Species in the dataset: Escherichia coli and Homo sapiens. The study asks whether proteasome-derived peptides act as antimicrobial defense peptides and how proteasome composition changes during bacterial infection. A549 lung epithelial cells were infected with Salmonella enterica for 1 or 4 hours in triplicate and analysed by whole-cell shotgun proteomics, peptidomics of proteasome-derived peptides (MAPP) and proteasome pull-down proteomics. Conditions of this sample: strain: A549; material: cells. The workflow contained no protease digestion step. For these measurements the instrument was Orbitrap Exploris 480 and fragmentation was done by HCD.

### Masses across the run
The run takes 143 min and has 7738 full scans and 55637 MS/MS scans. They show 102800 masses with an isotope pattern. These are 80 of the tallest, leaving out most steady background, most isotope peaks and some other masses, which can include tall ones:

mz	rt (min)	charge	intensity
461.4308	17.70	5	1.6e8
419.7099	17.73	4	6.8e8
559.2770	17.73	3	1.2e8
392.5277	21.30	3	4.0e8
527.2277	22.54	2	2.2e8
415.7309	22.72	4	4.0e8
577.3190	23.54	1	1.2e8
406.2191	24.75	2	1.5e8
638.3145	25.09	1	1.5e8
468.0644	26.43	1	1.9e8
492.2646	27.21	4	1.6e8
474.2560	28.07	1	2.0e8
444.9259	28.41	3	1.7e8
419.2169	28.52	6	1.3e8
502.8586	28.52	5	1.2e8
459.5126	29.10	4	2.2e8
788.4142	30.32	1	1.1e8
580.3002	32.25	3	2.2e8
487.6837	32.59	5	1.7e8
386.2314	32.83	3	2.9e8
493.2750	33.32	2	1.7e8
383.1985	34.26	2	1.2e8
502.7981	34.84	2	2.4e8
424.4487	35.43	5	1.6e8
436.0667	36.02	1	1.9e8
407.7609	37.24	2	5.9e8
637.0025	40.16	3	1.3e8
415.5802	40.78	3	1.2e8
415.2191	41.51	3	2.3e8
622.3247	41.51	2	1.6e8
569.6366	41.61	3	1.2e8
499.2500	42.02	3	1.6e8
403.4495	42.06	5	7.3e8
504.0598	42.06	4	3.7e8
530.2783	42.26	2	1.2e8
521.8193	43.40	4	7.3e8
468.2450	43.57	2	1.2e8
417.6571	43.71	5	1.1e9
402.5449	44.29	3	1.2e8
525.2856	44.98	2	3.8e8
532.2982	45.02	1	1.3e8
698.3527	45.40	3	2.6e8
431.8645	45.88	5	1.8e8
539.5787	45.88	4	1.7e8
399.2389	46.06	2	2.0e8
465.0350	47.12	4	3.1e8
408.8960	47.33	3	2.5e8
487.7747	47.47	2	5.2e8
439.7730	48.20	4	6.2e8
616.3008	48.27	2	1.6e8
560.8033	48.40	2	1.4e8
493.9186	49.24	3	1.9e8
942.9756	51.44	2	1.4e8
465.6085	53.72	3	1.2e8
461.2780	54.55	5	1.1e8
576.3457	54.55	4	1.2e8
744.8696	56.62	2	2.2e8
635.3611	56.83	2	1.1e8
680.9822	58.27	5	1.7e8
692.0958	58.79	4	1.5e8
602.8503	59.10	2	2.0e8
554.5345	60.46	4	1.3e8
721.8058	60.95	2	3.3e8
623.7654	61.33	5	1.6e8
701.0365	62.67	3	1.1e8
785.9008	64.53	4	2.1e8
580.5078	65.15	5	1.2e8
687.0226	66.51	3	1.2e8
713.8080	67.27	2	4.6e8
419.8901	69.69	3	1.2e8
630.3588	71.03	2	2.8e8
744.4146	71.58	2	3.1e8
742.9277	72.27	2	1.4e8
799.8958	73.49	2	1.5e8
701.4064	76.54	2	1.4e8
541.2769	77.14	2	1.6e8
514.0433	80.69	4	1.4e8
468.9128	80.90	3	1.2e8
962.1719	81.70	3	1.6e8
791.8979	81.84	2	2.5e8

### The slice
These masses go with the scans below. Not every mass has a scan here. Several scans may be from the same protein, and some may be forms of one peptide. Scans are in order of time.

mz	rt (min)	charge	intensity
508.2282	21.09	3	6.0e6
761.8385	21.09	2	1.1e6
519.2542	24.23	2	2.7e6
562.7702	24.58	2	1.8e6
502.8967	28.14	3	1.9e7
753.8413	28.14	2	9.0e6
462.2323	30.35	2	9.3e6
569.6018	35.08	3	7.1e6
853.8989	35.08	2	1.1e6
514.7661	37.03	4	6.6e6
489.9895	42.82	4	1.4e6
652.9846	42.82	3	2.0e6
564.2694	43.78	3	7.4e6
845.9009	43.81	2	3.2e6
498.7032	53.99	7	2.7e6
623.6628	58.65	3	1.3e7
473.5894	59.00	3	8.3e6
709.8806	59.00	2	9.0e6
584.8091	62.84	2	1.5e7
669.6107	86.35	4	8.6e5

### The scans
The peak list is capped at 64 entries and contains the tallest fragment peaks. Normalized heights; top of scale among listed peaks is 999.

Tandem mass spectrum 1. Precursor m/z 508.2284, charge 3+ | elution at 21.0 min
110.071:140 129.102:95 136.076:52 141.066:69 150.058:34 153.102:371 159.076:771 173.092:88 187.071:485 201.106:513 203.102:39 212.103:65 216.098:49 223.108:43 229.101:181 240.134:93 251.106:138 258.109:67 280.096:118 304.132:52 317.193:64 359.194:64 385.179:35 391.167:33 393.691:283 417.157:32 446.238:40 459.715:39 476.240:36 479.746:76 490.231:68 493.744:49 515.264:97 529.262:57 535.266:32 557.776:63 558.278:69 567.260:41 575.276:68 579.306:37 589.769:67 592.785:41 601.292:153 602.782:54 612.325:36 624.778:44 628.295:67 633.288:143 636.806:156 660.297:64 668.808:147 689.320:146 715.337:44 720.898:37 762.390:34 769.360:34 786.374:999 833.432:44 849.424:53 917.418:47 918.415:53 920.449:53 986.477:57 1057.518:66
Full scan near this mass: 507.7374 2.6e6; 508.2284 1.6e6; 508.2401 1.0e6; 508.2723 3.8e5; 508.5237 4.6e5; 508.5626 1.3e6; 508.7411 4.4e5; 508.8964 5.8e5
Leading candidate: DAASYQRLNSHM(ox)N
Posterior probability: 0.90
From: Glucose-6-phosphate 1-dehydrogenase (G6PD, P11413)
Annotated peaks: 110.071 [imm(H)], 136.076 [imm(Y)], 159.076 [a2+], 187.071 [b2+], 216.098 [y2-CH4SO+], 258.109 [b3+], 280.096 [y2+], 417.157 [y3+], 535.266 [int. SYQR], 557.776 [y9-CH4SO++], 558.278 [y9-CH4SO++ isotope], 589.769 [y9++], 601.292 [y10-CH4SO++], 624.778 [y10-NH3++], 633.288 [y10++], 636.806 [y11-CH4SO++], 660.297 [y11-NH3++], 668.808 [y11++]

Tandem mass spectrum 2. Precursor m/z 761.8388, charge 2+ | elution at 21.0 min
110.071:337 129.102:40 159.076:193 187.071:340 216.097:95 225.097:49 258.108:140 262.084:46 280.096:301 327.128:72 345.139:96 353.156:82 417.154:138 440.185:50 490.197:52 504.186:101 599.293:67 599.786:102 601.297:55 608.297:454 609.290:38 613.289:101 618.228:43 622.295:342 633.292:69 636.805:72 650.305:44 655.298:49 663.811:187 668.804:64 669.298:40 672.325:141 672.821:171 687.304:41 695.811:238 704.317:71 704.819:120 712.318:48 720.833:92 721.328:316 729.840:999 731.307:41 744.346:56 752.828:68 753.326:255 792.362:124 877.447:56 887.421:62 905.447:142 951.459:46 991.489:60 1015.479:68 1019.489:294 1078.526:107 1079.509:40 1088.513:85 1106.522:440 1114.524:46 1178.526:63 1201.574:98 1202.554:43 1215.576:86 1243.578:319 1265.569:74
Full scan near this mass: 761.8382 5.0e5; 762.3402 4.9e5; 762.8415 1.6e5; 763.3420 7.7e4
The same neutral mass as scan 1, at another charge and at about the same time. Recurring here: that scan's b2+, b3+, y2+, y3+, y10++ and y11++.
Leading candidate: DAASYQRLNSHM(ox)N
Posterior probability: 0.99
From: Glucose-6-phosphate 1-dehydrogenase (G6PD, P11413)
Annotated peaks: 110.071 [imm(H)], 159.076 [a2+], 187.071 [b2+], 216.097 [y2-CH4SO+], 225.097 [int. SH], 258.108 [b3+], 262.084 [y2-H2O+], 280.096 [y2+], 327.128 [b4-H2O+], 345.139 [b4+], 353.156 [y3-CH4SO+], 417.154 [y3+], 440.185 [y4-CH4SO+], 490.197 [b5-H2O+], 504.186 [y4+], 613.289 [b11-H2O++], 618.228 [y5+], 622.295 [b11++], 633.292 [y10++], 636.805 [y11-CH4SO++], 668.804 [y11++], 672.325 [y12-CH4SO++], 672.821 [y12-CH4SO++ isotope], 687.304 [b12-NH3++], 695.811 [b12++], 704.317 [y12++], 704.819 [y12++ isotope], 729.840 [prec-CH4SO++], 731.307 [y6+], 752.828 [prec-H2O++], 753.326 [prec-NH3++], 792.362 [b7+], 877.447 [a8+], 887.421 [y7+], 905.447 [b8+], 991.489 [a9+], 1015.479 [y8+], 1019.489 [b9+], 1078.526 [a10+], 1088.513 [b10-H2O+], 1106.522 [b10+], 1178.526 [y9+], 1201.574 [y10-CH4SO+], 1243.578 [b11+], 1265.569 [y10+]

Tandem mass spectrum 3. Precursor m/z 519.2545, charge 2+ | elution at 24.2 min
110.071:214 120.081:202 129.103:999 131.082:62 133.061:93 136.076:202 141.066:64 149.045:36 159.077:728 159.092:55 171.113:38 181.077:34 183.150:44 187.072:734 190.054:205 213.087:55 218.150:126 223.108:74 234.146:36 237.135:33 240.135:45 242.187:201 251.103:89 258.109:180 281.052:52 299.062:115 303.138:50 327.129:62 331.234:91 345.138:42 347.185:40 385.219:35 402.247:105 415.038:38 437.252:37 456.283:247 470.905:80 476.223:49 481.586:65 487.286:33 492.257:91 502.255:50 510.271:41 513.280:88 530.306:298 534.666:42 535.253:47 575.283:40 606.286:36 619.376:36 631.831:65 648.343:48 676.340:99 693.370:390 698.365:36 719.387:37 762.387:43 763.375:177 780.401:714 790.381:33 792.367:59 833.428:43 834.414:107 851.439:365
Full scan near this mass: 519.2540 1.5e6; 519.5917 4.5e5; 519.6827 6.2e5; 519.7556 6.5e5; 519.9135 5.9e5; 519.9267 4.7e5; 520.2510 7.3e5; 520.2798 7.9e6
Compared with scan 2, this peptide measures about 485.17 Da lighter. The peaks in common include scan 2's b2+, b3+, b4+ and b7+. Moved by the same mass: scan 2's y5+ to 133.061 (y1+ here), y7+ to 402.247 (y3+ here), y8+ to 530.306 (y4+ here), y9+ to 693.370 (y5+ here), y10+ to 780.401 (y6+ here).
Leading candidate: DAASYQRLN
Posterior probability: 0.99
From: Glucose-6-phosphate 1-dehydrogenase (G6PD, P11413)
Annotated peaks: 133.061 [y1+], 136.076 [imm(Y)], 159.077 [a2+], 187.072 [b2+], 223.108 [int. SY-CO], 251.103 [int. SY], 258.109 [b3+], 327.129 [b4-H2O+], 345.138 [b4+], 347.185 [y5++], 385.219 [y3-NH3+], 402.247 [y3+], 513.280 [y4-NH3+], 530.306 [y4+], 676.340 [y5-NH3+], 693.370 [y5+], 762.387 [y6-H2O+], 763.375 [y6-NH3+], 780.401 [y6+], 792.367 [b7+], 833.428 [y7-H2O+], 834.414 [y7-NH3+], 851.439 [y7+]

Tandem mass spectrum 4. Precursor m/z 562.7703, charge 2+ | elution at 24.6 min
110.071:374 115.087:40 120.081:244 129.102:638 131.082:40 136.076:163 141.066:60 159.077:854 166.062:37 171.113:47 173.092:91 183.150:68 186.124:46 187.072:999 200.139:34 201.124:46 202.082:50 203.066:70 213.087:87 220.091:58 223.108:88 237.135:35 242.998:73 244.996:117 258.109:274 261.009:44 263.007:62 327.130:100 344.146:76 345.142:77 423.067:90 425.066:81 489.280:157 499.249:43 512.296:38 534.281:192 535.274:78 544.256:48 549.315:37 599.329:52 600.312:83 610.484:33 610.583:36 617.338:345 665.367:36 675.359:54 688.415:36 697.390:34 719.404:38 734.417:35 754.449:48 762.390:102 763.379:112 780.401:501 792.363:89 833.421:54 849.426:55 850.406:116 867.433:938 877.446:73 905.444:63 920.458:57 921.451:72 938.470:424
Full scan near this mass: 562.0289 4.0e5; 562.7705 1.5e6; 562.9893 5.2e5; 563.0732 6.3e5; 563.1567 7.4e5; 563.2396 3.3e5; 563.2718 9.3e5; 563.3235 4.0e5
Compared with scan 3, the neutral mass is about 87.03 Da heavier. Shared peaks include that scan's b2+, b3+, b4+ and b7+. Moved by the same mass: that scan's y1+ to 220.091 (y2+ here), y3+ to 489.280 (y4+ here), y4+ to 617.338 (y5+ here), y5+ to 780.401 (y6+ here), y6+ to 867.433 (y7+ here).
Leading candidate: DAASYQRLNS
Posterior probability: 0.99
From: Glucose-6-phosphate 1-dehydrogenase (G6PD, P11413)
Annotated peaks: 136.076 [imm(Y)], 159.077 [a2+], 187.072 [b2+], 202.082 [y2-H2O+], 203.066 [y2-NH3+], 220.091 [y2+], 258.109 [b3+], 327.130 [b4-H2O+], 345.142 [b4+], 489.280 [y4+], 512.296 [int. QRLN], 599.329 [y5-H2O+], 600.312 [y5-NH3+], 617.338 [y5+], 762.390 [y6-H2O+], 763.379 [y6-NH3+], 780.401 [y6+], 792.363 [b7+], 849.426 [y7-H2O+], 850.406 [y7-NH3+], 867.433 [y7+], 905.444 [b8+], 920.458 [y8-H2O+], 921.451 [y8-NH3+], 938.470 [y8+]

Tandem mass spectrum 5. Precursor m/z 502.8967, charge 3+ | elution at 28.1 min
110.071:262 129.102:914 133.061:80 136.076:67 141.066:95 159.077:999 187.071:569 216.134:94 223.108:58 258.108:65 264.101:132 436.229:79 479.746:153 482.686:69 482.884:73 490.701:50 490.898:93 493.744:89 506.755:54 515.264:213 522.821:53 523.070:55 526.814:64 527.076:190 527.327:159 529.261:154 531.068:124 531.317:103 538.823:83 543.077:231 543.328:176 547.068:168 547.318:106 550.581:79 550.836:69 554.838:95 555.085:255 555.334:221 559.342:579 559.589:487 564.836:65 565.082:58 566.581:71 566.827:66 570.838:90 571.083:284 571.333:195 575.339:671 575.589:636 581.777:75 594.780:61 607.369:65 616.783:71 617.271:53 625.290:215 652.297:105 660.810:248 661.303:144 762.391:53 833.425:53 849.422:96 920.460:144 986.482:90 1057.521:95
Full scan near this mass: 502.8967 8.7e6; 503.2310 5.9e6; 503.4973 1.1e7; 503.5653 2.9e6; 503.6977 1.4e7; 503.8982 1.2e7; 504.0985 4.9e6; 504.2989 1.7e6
Compared with scan 2, this peptide measures about 15.99 Da lighter. The peaks in common include that scan's b2+ and b3+. Shifted by that mass, divided by the ion's charge: that scan's y2+ to 264.101, y10++ to 625.290, y11++ to 660.810.
Leading candidate: DAASYQRLNSHMN
Posterior probability: 0.90
From: Glucose-6-phosphate 1-dehydrogenase (G6PD, P11413)
Annotated peaks: 110.071 [imm(H)], 133.061 [y1+], 136.076 [imm(Y)], 159.077 [a2+], 187.071 [b2+], 258.108 [b3+], 264.101 [y2+], 581.777 [y9++], 616.783 [y10-NH3++], 625.290 [y10++], 652.297 [y11-NH3++], 660.810 [y11++]

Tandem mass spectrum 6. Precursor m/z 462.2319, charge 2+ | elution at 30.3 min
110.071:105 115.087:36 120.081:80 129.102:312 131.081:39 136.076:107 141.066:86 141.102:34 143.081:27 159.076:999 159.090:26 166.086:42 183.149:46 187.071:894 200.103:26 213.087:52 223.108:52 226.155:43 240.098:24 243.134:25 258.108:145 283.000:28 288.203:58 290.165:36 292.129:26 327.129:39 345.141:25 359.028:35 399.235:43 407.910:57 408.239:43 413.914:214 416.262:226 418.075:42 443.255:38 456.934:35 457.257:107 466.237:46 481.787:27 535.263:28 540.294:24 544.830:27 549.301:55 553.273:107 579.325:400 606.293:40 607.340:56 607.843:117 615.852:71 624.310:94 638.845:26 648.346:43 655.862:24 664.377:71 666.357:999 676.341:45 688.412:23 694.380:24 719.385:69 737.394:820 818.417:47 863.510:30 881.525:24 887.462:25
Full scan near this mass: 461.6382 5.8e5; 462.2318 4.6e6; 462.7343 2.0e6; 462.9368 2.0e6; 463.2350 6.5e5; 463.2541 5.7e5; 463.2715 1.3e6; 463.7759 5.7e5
Compared with scan 3, the neutral mass is about 114.05 Da lighter. Shared peaks include scan 3's b2+, b3+ and b4+. Moved by the same mass, divided by the ion's charge: scan 3's y3+ to 288.203 (y2+ here), y4+ to 416.262 (y3+ here), y5+ to 579.325 (y4+ here), y5++ to 290.165 (y4++ here), y6+ to 666.357 (y5+ here).
Leading candidate: DAASYQRL
Posterior probability: 0.99
From: Glucose-6-phosphate 1-dehydrogenase (G6PD, P11413)
Annotated peaks: 115.087 [int. AA-CO], 136.076 [imm(Y)], 143.081 [int. AA], 159.076 [a2+], 187.071 [b2+], 240.098 [b3-H2O+], 258.108 [b3+], 288.203 [y2+], 290.165 [y4++], 292.129 [int. YQ], 327.129 [b4-H2O+], 345.141 [b4+], 399.235 [y3-NH3+], 416.262 [y3+], 535.263 [int. SYQR], 579.325 [y4+], 648.346 [y5-H2O+], 666.357 [y5+], 719.385 [y6-H2O+], 737.394 [y6+]

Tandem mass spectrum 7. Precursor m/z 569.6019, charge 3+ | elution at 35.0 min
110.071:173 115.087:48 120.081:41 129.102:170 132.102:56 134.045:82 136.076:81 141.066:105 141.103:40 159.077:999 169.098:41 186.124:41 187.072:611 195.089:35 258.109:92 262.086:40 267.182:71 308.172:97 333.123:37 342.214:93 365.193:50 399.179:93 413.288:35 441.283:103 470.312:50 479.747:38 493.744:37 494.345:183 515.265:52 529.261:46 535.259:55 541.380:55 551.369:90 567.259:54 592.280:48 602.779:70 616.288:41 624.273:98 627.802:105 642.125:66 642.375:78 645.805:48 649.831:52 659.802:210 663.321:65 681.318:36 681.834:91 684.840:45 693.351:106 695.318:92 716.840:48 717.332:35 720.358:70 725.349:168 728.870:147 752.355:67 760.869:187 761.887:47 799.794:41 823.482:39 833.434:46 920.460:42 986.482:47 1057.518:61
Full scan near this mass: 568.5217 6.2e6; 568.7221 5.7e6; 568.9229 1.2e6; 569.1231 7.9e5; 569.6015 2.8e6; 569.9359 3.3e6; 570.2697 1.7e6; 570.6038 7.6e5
Compared with scan 1, this peptide measures about 184.12 Da heavier. The peaks in common include scan 1's b2+ and b3+. Moved by the same mass, divided by the ion's charge: scan 1's y9++ to 681.834 (y11++ here), y10++ to 725.349 (y12++ here), y11++ to 760.869 (y13++ here).
Leading candidate: DAASYQRLNSHM(ox)NAL
Posterior probability: 0.90
From: Glucose-6-phosphate 1-dehydrogenase (G6PD, P11413)
Annotated peaks: 110.071 [imm(H)], 132.102 [y1+], 136.076 [imm(Y)], 159.077 [a2+], 187.072 [b2+], 258.109 [b3+], 262.086 [int. M(ox)N], 333.123 [int. M(ox)NA], 535.259 [int. SYQR], 649.831 [y11-CH4SO++], 681.834 [y11++], 693.351 [y12-CH4SO++], 716.840 [y12-NH3++], 725.349 [y12++], 728.870 [y13-CH4SO++], 752.355 [y13-NH3++], 760.869 [y13++]

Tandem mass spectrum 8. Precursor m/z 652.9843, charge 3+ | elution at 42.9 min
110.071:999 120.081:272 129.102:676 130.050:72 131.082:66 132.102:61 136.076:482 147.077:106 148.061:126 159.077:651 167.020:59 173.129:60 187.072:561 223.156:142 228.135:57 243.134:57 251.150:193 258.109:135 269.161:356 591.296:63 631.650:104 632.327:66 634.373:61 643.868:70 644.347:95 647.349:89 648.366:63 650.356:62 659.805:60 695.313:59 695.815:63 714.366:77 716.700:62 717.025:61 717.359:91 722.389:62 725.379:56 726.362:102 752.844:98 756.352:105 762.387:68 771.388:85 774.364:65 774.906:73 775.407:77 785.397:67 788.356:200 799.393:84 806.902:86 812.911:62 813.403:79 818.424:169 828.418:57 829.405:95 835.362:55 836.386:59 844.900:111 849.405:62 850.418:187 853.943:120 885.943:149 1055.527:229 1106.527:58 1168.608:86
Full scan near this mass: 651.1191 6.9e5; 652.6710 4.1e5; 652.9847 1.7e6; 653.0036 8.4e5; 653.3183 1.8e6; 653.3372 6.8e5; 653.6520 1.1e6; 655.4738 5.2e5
Against scan 7, the neutral mass is about 250.15 Da heavier. Shared peaks include scan 7's b2+, b3+ and y1+. Moved by the same mass, divided by the ion's charge: that scan's y11++ to 806.902 (y13++ here), y12++ to 850.418 (y14++ here), y13++ to 885.943 (y15++ here).
Leading candidate: DAASYQRLNSHM(ox)NALHL
Posterior probability: 0.99
From: Glucose-6-phosphate 1-dehydrogenase (G6PD, P11413)
Annotated peaks: 110.071 [imm(H)], 132.102 [y1+], 136.076 [imm(Y)], 159.077 [a2+], 187.072 [b2+], 228.135 [int. LN], 251.150 [y2-H2O+], 258.109 [b3+], 269.161 [y2+], 631.650 [prec-CH4SO+++], 695.815 [b12++], 714.366 [y6+], 725.379 [y12++], 752.844 [b13++], 774.364 [b7-H2O+], 774.906 [y13-CH4SO++], 775.407 [y13-CH4SO++ isotope], 788.356 [b14++], 806.902 [y13++], 818.424 [y14-CH4SO++], 836.386 [b15-NH3++], 844.900 [b15++], 850.418 [y14++], 853.943 [y15-CH4SO++], 885.943 [y15++], 1106.527 [b10+]

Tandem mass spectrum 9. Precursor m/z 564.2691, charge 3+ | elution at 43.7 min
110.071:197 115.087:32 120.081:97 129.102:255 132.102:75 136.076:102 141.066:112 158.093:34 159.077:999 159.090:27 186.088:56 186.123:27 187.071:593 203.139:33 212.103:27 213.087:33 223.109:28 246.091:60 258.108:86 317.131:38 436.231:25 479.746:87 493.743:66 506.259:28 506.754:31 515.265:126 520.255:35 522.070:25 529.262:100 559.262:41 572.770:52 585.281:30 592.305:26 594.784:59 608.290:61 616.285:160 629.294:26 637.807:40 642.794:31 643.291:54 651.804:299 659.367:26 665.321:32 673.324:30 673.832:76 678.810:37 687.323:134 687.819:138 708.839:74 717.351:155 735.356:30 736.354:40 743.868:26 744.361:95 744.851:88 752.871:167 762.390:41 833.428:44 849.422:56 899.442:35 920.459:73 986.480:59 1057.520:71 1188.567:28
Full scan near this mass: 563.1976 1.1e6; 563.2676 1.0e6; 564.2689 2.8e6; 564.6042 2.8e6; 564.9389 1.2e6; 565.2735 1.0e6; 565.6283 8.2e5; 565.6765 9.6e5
Against scan 7, this peptide measures about 16.00 Da lighter. Shared peaks include scan 7's b2+, b3+ and y1+. Moved by the same mass, divided by the ion's charge: that scan's y11++ to 673.832, y12++ to 717.351, y13++ to 752.871.
Leading candidate: DAASYQRLNSHMNAL
Posterior probability: 0.99
From: Glucose-6-phosphate 1-dehydrogenase (G6PD, P11413)
Annotated peaks: 110.071 [imm(H)], 132.102 [y1+], 136.076 [imm(Y)], 158.093 [int. NA-CO], 159.077 [a2+], 186.088 [int. NA], 187.071 [b2+], 203.139 [y2+], 246.091 [int. MN], 258.108 [b3+], 585.281 [y5+], 592.305 [y10++], 665.321 [y11-NH3++], 673.832 [y11++], 678.810 [b12-H2O++], 687.819 [b12++], 708.839 [y12-NH3++], 717.351 [y12++], 743.868 [y13-H2O++], 744.361 [y13-NH3++], 752.871 [y13++], 899.442 [y8+]

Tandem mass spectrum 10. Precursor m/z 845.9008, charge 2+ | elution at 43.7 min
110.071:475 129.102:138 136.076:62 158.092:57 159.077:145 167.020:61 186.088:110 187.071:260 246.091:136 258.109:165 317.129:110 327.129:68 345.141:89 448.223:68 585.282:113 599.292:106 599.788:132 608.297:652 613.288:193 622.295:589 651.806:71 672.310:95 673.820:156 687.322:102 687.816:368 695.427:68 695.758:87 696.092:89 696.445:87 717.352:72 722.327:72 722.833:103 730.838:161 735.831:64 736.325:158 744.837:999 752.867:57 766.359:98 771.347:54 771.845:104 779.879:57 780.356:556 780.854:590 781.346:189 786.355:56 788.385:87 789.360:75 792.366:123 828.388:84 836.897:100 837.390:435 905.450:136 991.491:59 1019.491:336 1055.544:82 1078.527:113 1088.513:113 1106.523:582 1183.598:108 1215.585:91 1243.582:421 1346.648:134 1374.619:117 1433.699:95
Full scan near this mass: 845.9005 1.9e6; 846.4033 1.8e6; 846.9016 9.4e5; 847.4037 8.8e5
The same neutral mass as scan 9, in a different charge state and at about the same time. The peaks in common include scan 9's b2+, b3+, b12++, y5+, y12++ and y13++.
Leading candidate: DAASYQRLNSHMNAL
Posterior probability: 0.99
From: Glucose-6-phosphate 1-dehydrogenase (G6PD, P11413)
Annotated peaks: 110.071 [imm(H)], 136.076 [imm(Y)], 158.092 [int. NA-CO], 159.077 [a2+], 186.088 [int. NA], 187.071 [b2+], 246.091 [int. MN], 258.109 [b3+], 317.129 [int. MNA], 327.129 [b4-H2O+], 345.141 [b4+], 448.223 [y4+], 585.282 [y5+], 613.288 [b11-H2O++], 622.295 [b11++], 672.310 [y6+], 687.816 [b12++], 717.352 [y12++], 735.831 [b13-H2O++], 736.325 [b13-NH3++], 744.837 [b13++], 752.867 [y13++], 771.347 [b14-H2O++], 771.845 [b14-NH3++], 779.879 [y14-NH3++], 780.356 [b14++], 780.854 [b14++ isotope], 786.355 [y7+], 788.385 [y14++], 792.366 [b7+], 836.897 [prec-H2O++], 837.390 [prec-NH3++], 905.450 [b8+], 991.491 [a9+], 1019.491 [b9+], 1055.544 [y9+], 1078.527 [a10+], 1088.513 [b10-H2O+], 1106.523 [b10+], 1183.598 [y10+], 1215.585 [a11+], 1243.582 [b11+], 1374.619 [b12+], 1433.699 [y12+]

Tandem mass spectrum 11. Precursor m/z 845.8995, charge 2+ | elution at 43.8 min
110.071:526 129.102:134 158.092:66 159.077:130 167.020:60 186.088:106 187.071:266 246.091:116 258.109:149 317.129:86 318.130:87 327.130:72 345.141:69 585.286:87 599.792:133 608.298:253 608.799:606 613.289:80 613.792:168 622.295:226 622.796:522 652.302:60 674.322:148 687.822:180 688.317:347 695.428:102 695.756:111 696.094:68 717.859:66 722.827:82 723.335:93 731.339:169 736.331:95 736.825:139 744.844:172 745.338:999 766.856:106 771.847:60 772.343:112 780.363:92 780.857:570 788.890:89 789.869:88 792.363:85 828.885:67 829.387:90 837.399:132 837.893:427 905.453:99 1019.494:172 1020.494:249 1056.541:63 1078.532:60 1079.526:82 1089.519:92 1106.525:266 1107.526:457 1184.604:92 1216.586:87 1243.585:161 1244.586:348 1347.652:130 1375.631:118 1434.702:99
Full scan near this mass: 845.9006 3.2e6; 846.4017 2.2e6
Same neutral mass as scan 9, in a different charge state and at about the same time. Shared peaks include that scan's b2+, b3+, b12++ and y5+.
Leading candidate: DAASYQRLNSHMNAL
Posterior probability: 0.99
From: Glucose-6-phosphate 1-dehydrogenase (G6PD, P11413)
Annotated peaks: 110.071 [imm(H)], 159.077 [a2+], 187.071 [b2+], 258.109 [b3+], 317.129 [int. MNA], 327.130 [b4-H2O+], 345.141 [b4+], 585.286 [y5+], 613.289 [b11-H2O++], 613.792 [b11-NH3++], 622.295 [b11++], 687.822 [b12++], 736.331 [b13-NH3++], 744.844 [b13++], 771.847 [b14-NH3++], 772.343 [b14-NH3++ isotope], 780.363 [b14++], 792.363 [b7+], 837.399 [prec-NH3++], 905.453 [b8+], 1019.494 [b9+], 1078.532 [a10+], 1106.525 [b10+], 1243.585 [b11+]

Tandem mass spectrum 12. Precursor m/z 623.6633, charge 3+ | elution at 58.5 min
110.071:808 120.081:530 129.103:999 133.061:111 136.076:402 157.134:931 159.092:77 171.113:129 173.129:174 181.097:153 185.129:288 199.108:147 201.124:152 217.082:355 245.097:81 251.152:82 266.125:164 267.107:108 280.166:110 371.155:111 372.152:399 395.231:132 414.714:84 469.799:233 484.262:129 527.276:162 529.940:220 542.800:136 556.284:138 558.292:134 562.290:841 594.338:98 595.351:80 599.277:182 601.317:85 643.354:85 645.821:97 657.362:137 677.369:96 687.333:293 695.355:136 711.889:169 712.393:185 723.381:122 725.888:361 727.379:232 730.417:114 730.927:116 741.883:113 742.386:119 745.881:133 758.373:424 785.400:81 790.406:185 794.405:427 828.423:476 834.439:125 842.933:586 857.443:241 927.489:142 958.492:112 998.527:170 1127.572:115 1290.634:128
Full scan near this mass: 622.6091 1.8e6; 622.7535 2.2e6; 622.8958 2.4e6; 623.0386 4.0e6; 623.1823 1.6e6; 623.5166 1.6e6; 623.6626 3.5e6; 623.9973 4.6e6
Leading candidate: ALPPTVYEAVTKNIHES
Posterior probability: 0.99
From: Glucose-6-phosphate 1-dehydrogenase (G6PD, P11413)
Annotated peaks: 110.071 [imm(H)], 136.076 [imm(Y)], 157.134 [a2+], 171.113 [int. AV], 173.129 [int. TV-CO], 181.097 [int. PT-H2O], 185.129 [b2+], 199.108 [int. PT], 201.124 [int. TV], 217.082 [y2-H2O+], 251.152 [int. IH], 267.107 [int. HE], 372.152 [y3+], 395.231 [int. PPTV], 414.714 [y7++], 529.940 [y14+++], 558.292 [int. PPTVY], 562.290 [y15+++], 599.277 [y5+], 645.821 [y11++], 687.333 [int. PPTVYE], 695.355 [y12++], 727.379 [y6+], 745.881 [y13++], 785.400 [y14-H2O++], 794.405 [y14++], 828.423 [y7+], 842.933 [y15++], 927.489 [y8+], 998.527 [y9+], 1127.572 [y10+], 1290.634 [y11+]

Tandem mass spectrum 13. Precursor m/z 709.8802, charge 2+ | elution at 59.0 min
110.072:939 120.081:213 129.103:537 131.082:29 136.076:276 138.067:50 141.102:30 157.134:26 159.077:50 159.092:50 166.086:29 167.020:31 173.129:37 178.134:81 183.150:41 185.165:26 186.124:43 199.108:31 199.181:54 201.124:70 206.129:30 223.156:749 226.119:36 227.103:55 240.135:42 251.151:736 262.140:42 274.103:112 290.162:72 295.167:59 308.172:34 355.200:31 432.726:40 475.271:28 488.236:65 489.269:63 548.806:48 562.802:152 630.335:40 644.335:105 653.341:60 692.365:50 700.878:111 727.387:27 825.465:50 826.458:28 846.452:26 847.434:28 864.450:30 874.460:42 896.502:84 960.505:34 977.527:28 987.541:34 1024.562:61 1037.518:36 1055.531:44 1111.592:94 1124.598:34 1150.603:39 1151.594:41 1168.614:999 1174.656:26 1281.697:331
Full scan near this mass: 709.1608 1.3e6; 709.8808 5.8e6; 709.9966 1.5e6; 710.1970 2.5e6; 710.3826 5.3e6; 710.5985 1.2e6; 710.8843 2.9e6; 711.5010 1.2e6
Leading candidate: HLGSQANRLFYL
Posterior probability: 0.99
From: Glucose-6-phosphate 1-dehydrogenase (G6PD, P11413)
Annotated peaks: 110.072 [imm(H)], 120.081 [imm(F)], 136.076 [imm(Y)], 223.156 [a2+], 251.151 [b2+], 290.162 [b3-H2O+], 295.167 [y2+], 308.172 [b3+], 432.726 [b8++], 489.269 [b9++], 562.802 [b10++], 644.335 [b11++], 700.878 [prec-H2O++], 825.465 [y6+], 864.450 [b8+], 896.502 [y7+], 960.505 [b9-NH3+], 977.527 [b9+], 1024.562 [y8+], 1111.592 [y9+], 1124.598 [b10+], 1150.603 [y10-H2O+], 1151.594 [y10-NH3+], 1168.614 [y10+], 1281.697 [y11+]

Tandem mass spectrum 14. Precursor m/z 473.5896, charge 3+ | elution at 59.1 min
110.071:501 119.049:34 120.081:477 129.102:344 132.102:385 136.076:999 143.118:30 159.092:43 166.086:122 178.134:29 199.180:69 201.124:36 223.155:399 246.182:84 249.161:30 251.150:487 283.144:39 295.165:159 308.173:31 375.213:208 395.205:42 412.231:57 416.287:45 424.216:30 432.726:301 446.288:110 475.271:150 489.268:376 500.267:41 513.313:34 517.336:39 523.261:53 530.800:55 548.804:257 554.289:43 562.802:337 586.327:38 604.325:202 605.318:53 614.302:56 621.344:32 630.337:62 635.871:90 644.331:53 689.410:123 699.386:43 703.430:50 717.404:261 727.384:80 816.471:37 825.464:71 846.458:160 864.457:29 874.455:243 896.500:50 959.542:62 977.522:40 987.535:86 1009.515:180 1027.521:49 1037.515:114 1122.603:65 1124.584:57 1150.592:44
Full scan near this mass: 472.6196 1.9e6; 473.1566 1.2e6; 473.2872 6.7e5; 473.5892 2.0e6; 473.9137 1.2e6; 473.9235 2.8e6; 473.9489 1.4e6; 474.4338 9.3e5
Same neutral mass as scan 13, at another charge and at about the same time. Recurring here: that scan's b9+, b9++, b10+, b10++, b11++, y2+, y6+ and y7+.
Leading candidate: HLGSQANRLFYL
Posterior probability: 0.99
From: Glucose-6-phosphate 1-dehydrogenase (G6PD, P11413)
Annotated peaks: 110.071 [imm(H)], 120.081 [imm(F)], 132.102 [y1+], 136.076 [imm(Y)], 223.155 [a2+], 251.150 [b2+], 295.165 [y2+], 308.173 [b3+], 395.205 [b4+], 424.216 [b8-NH3++], 432.726 [b8++], 489.268 [b9++], 523.261 [b5+], 554.289 [b10-NH3++], 562.802 [b10++], 644.331 [b11++], 825.464 [y6+], 896.500 [y7+], 977.522 [b9+], 1124.584 [b10+], 1150.592 [y10-H2O+]

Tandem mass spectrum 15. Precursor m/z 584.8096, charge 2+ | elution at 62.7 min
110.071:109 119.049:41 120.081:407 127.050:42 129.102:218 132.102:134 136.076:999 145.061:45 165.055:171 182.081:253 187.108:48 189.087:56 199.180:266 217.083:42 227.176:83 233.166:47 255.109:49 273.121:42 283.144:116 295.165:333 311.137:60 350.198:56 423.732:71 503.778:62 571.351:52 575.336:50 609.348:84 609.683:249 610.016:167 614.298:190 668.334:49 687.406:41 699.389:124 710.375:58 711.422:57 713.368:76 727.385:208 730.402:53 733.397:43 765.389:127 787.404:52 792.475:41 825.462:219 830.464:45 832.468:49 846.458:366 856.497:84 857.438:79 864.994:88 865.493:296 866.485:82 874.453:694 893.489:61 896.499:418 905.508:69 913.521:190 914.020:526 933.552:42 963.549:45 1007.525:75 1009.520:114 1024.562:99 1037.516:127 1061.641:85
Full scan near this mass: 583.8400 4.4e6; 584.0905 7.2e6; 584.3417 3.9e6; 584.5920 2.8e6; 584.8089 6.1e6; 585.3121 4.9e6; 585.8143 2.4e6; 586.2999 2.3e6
Against scan 13, this peptide measures about 250.14 Da lighter. Recurring here: scan 13's y2+, y6+, y7+ and y8+. Shifted by that mass: that scan's b8+ to 614.298 (b6+ here), b9+ to 727.385 (b7+ here), b10+ to 874.453 (b8+ here).
Leading candidate: GSQANRLFYL
Posterior probability: 0.99
From: Glucose-6-phosphate 1-dehydrogenase (G6PD, P11413)
Annotated peaks: 120.081 [imm(F)], 127.050 [b2-H2O+], 132.102 [y1+], 136.076 [imm(Y)], 145.061 [b2+], 255.109 [b3-H2O+], 273.121 [b3+], 283.144 [int. FY-CO], 295.165 [y2+], 311.137 [int. FY], 614.298 [b6+], 699.389 [a7+], 711.422 [y5+], 727.385 [b7+], 825.462 [y6+], 846.458 [a8+], 874.453 [b8+], 896.499 [y7+], 1007.525 [y8-NH3+], 1009.520 [a9+], 1024.562 [y8+], 1037.516 [b9+]

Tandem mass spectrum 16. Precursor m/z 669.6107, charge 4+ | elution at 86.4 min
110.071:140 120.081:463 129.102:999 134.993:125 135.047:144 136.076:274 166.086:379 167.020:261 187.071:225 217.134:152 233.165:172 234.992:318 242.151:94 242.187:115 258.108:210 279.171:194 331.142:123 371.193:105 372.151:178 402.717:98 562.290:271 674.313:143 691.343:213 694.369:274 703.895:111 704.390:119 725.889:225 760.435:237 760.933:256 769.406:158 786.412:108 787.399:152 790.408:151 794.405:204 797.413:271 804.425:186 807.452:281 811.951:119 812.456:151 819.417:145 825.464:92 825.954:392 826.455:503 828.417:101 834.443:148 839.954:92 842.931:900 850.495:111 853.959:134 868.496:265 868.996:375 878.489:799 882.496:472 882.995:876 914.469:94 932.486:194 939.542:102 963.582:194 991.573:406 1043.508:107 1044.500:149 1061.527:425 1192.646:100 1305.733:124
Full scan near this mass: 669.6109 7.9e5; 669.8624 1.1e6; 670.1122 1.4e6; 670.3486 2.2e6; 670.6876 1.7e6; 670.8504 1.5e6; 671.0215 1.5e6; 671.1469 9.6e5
Relative to scan 12, the neutral mass is about 806.45 Da heavier. Shared peaks include scan 12's y3+, y7+, y14++, y15++ and y15+++. Shifted by that mass: scan 12's b2+ to 991.573 (b8+ here).
Leading candidate: NRLFYLALPPTVYEAVTKNIHES
Posterior probability: 0.90
From: Glucose-6-phosphate 1-dehydrogenase (G6PD, P11413)
Annotated peaks: 110.071 [imm(H)], 120.081 [imm(F)], 136.076 [imm(Y)], 372.151 [y3+], 562.290 [y15+++], 694.369 [b5+], 794.405 [y14++], 807.452 [b6+], 828.417 [y7+], 842.931 [y15++], 850.495 [a7+], 878.489 [b7+], 963.582 [a8+], 991.573 [b8+]

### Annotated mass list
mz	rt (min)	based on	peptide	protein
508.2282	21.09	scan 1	DAASYQRLNSHM(ox)N	G6PD
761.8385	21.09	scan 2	DAASYQRLNSHM(ox)N	G6PD
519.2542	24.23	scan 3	DAASYQRLN	G6PD
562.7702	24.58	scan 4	DAASYQRLNS	G6PD
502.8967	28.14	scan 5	DAASYQRLNSHMN	G6PD
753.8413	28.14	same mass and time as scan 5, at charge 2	DAASYQRLNSHMN	G6PD
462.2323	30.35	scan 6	DAASYQRL	G6PD
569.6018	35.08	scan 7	DAASYQRLNSHM(ox)NAL	G6PD
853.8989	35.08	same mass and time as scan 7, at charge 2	DAASYQRLNSHM(ox)NAL	G6PD
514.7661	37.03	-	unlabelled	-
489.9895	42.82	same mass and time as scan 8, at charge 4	DAASYQRLNSHM(ox)NALHL	G6PD
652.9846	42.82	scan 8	DAASYQRLNSHM(ox)NALHL	G6PD
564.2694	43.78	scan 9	DAASYQRLNSHMNAL	G6PD
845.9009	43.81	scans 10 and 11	DAASYQRLNSHMNAL	G6PD
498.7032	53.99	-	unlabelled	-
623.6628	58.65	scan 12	ALPPTVYEAVTKNIHES	G6PD
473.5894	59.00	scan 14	HLGSQANRLFYL	G6PD
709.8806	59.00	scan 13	HLGSQANRLFYL	G6PD
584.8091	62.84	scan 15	GSQANRLFYL	G6PD
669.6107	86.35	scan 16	NRLFYLALPPTVYEAVTKNIHES	G6PD

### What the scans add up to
- Scans 1, 2, 3, 4, 5, 6, 7, 8, 9, 10, 11, 12, 13, 14, 15 and 16: 10 peptides of Glucose-6-phosphate 1-dehydrogenase (G6PD, P11413). These scans cover residues 114-157 of its 515 residues.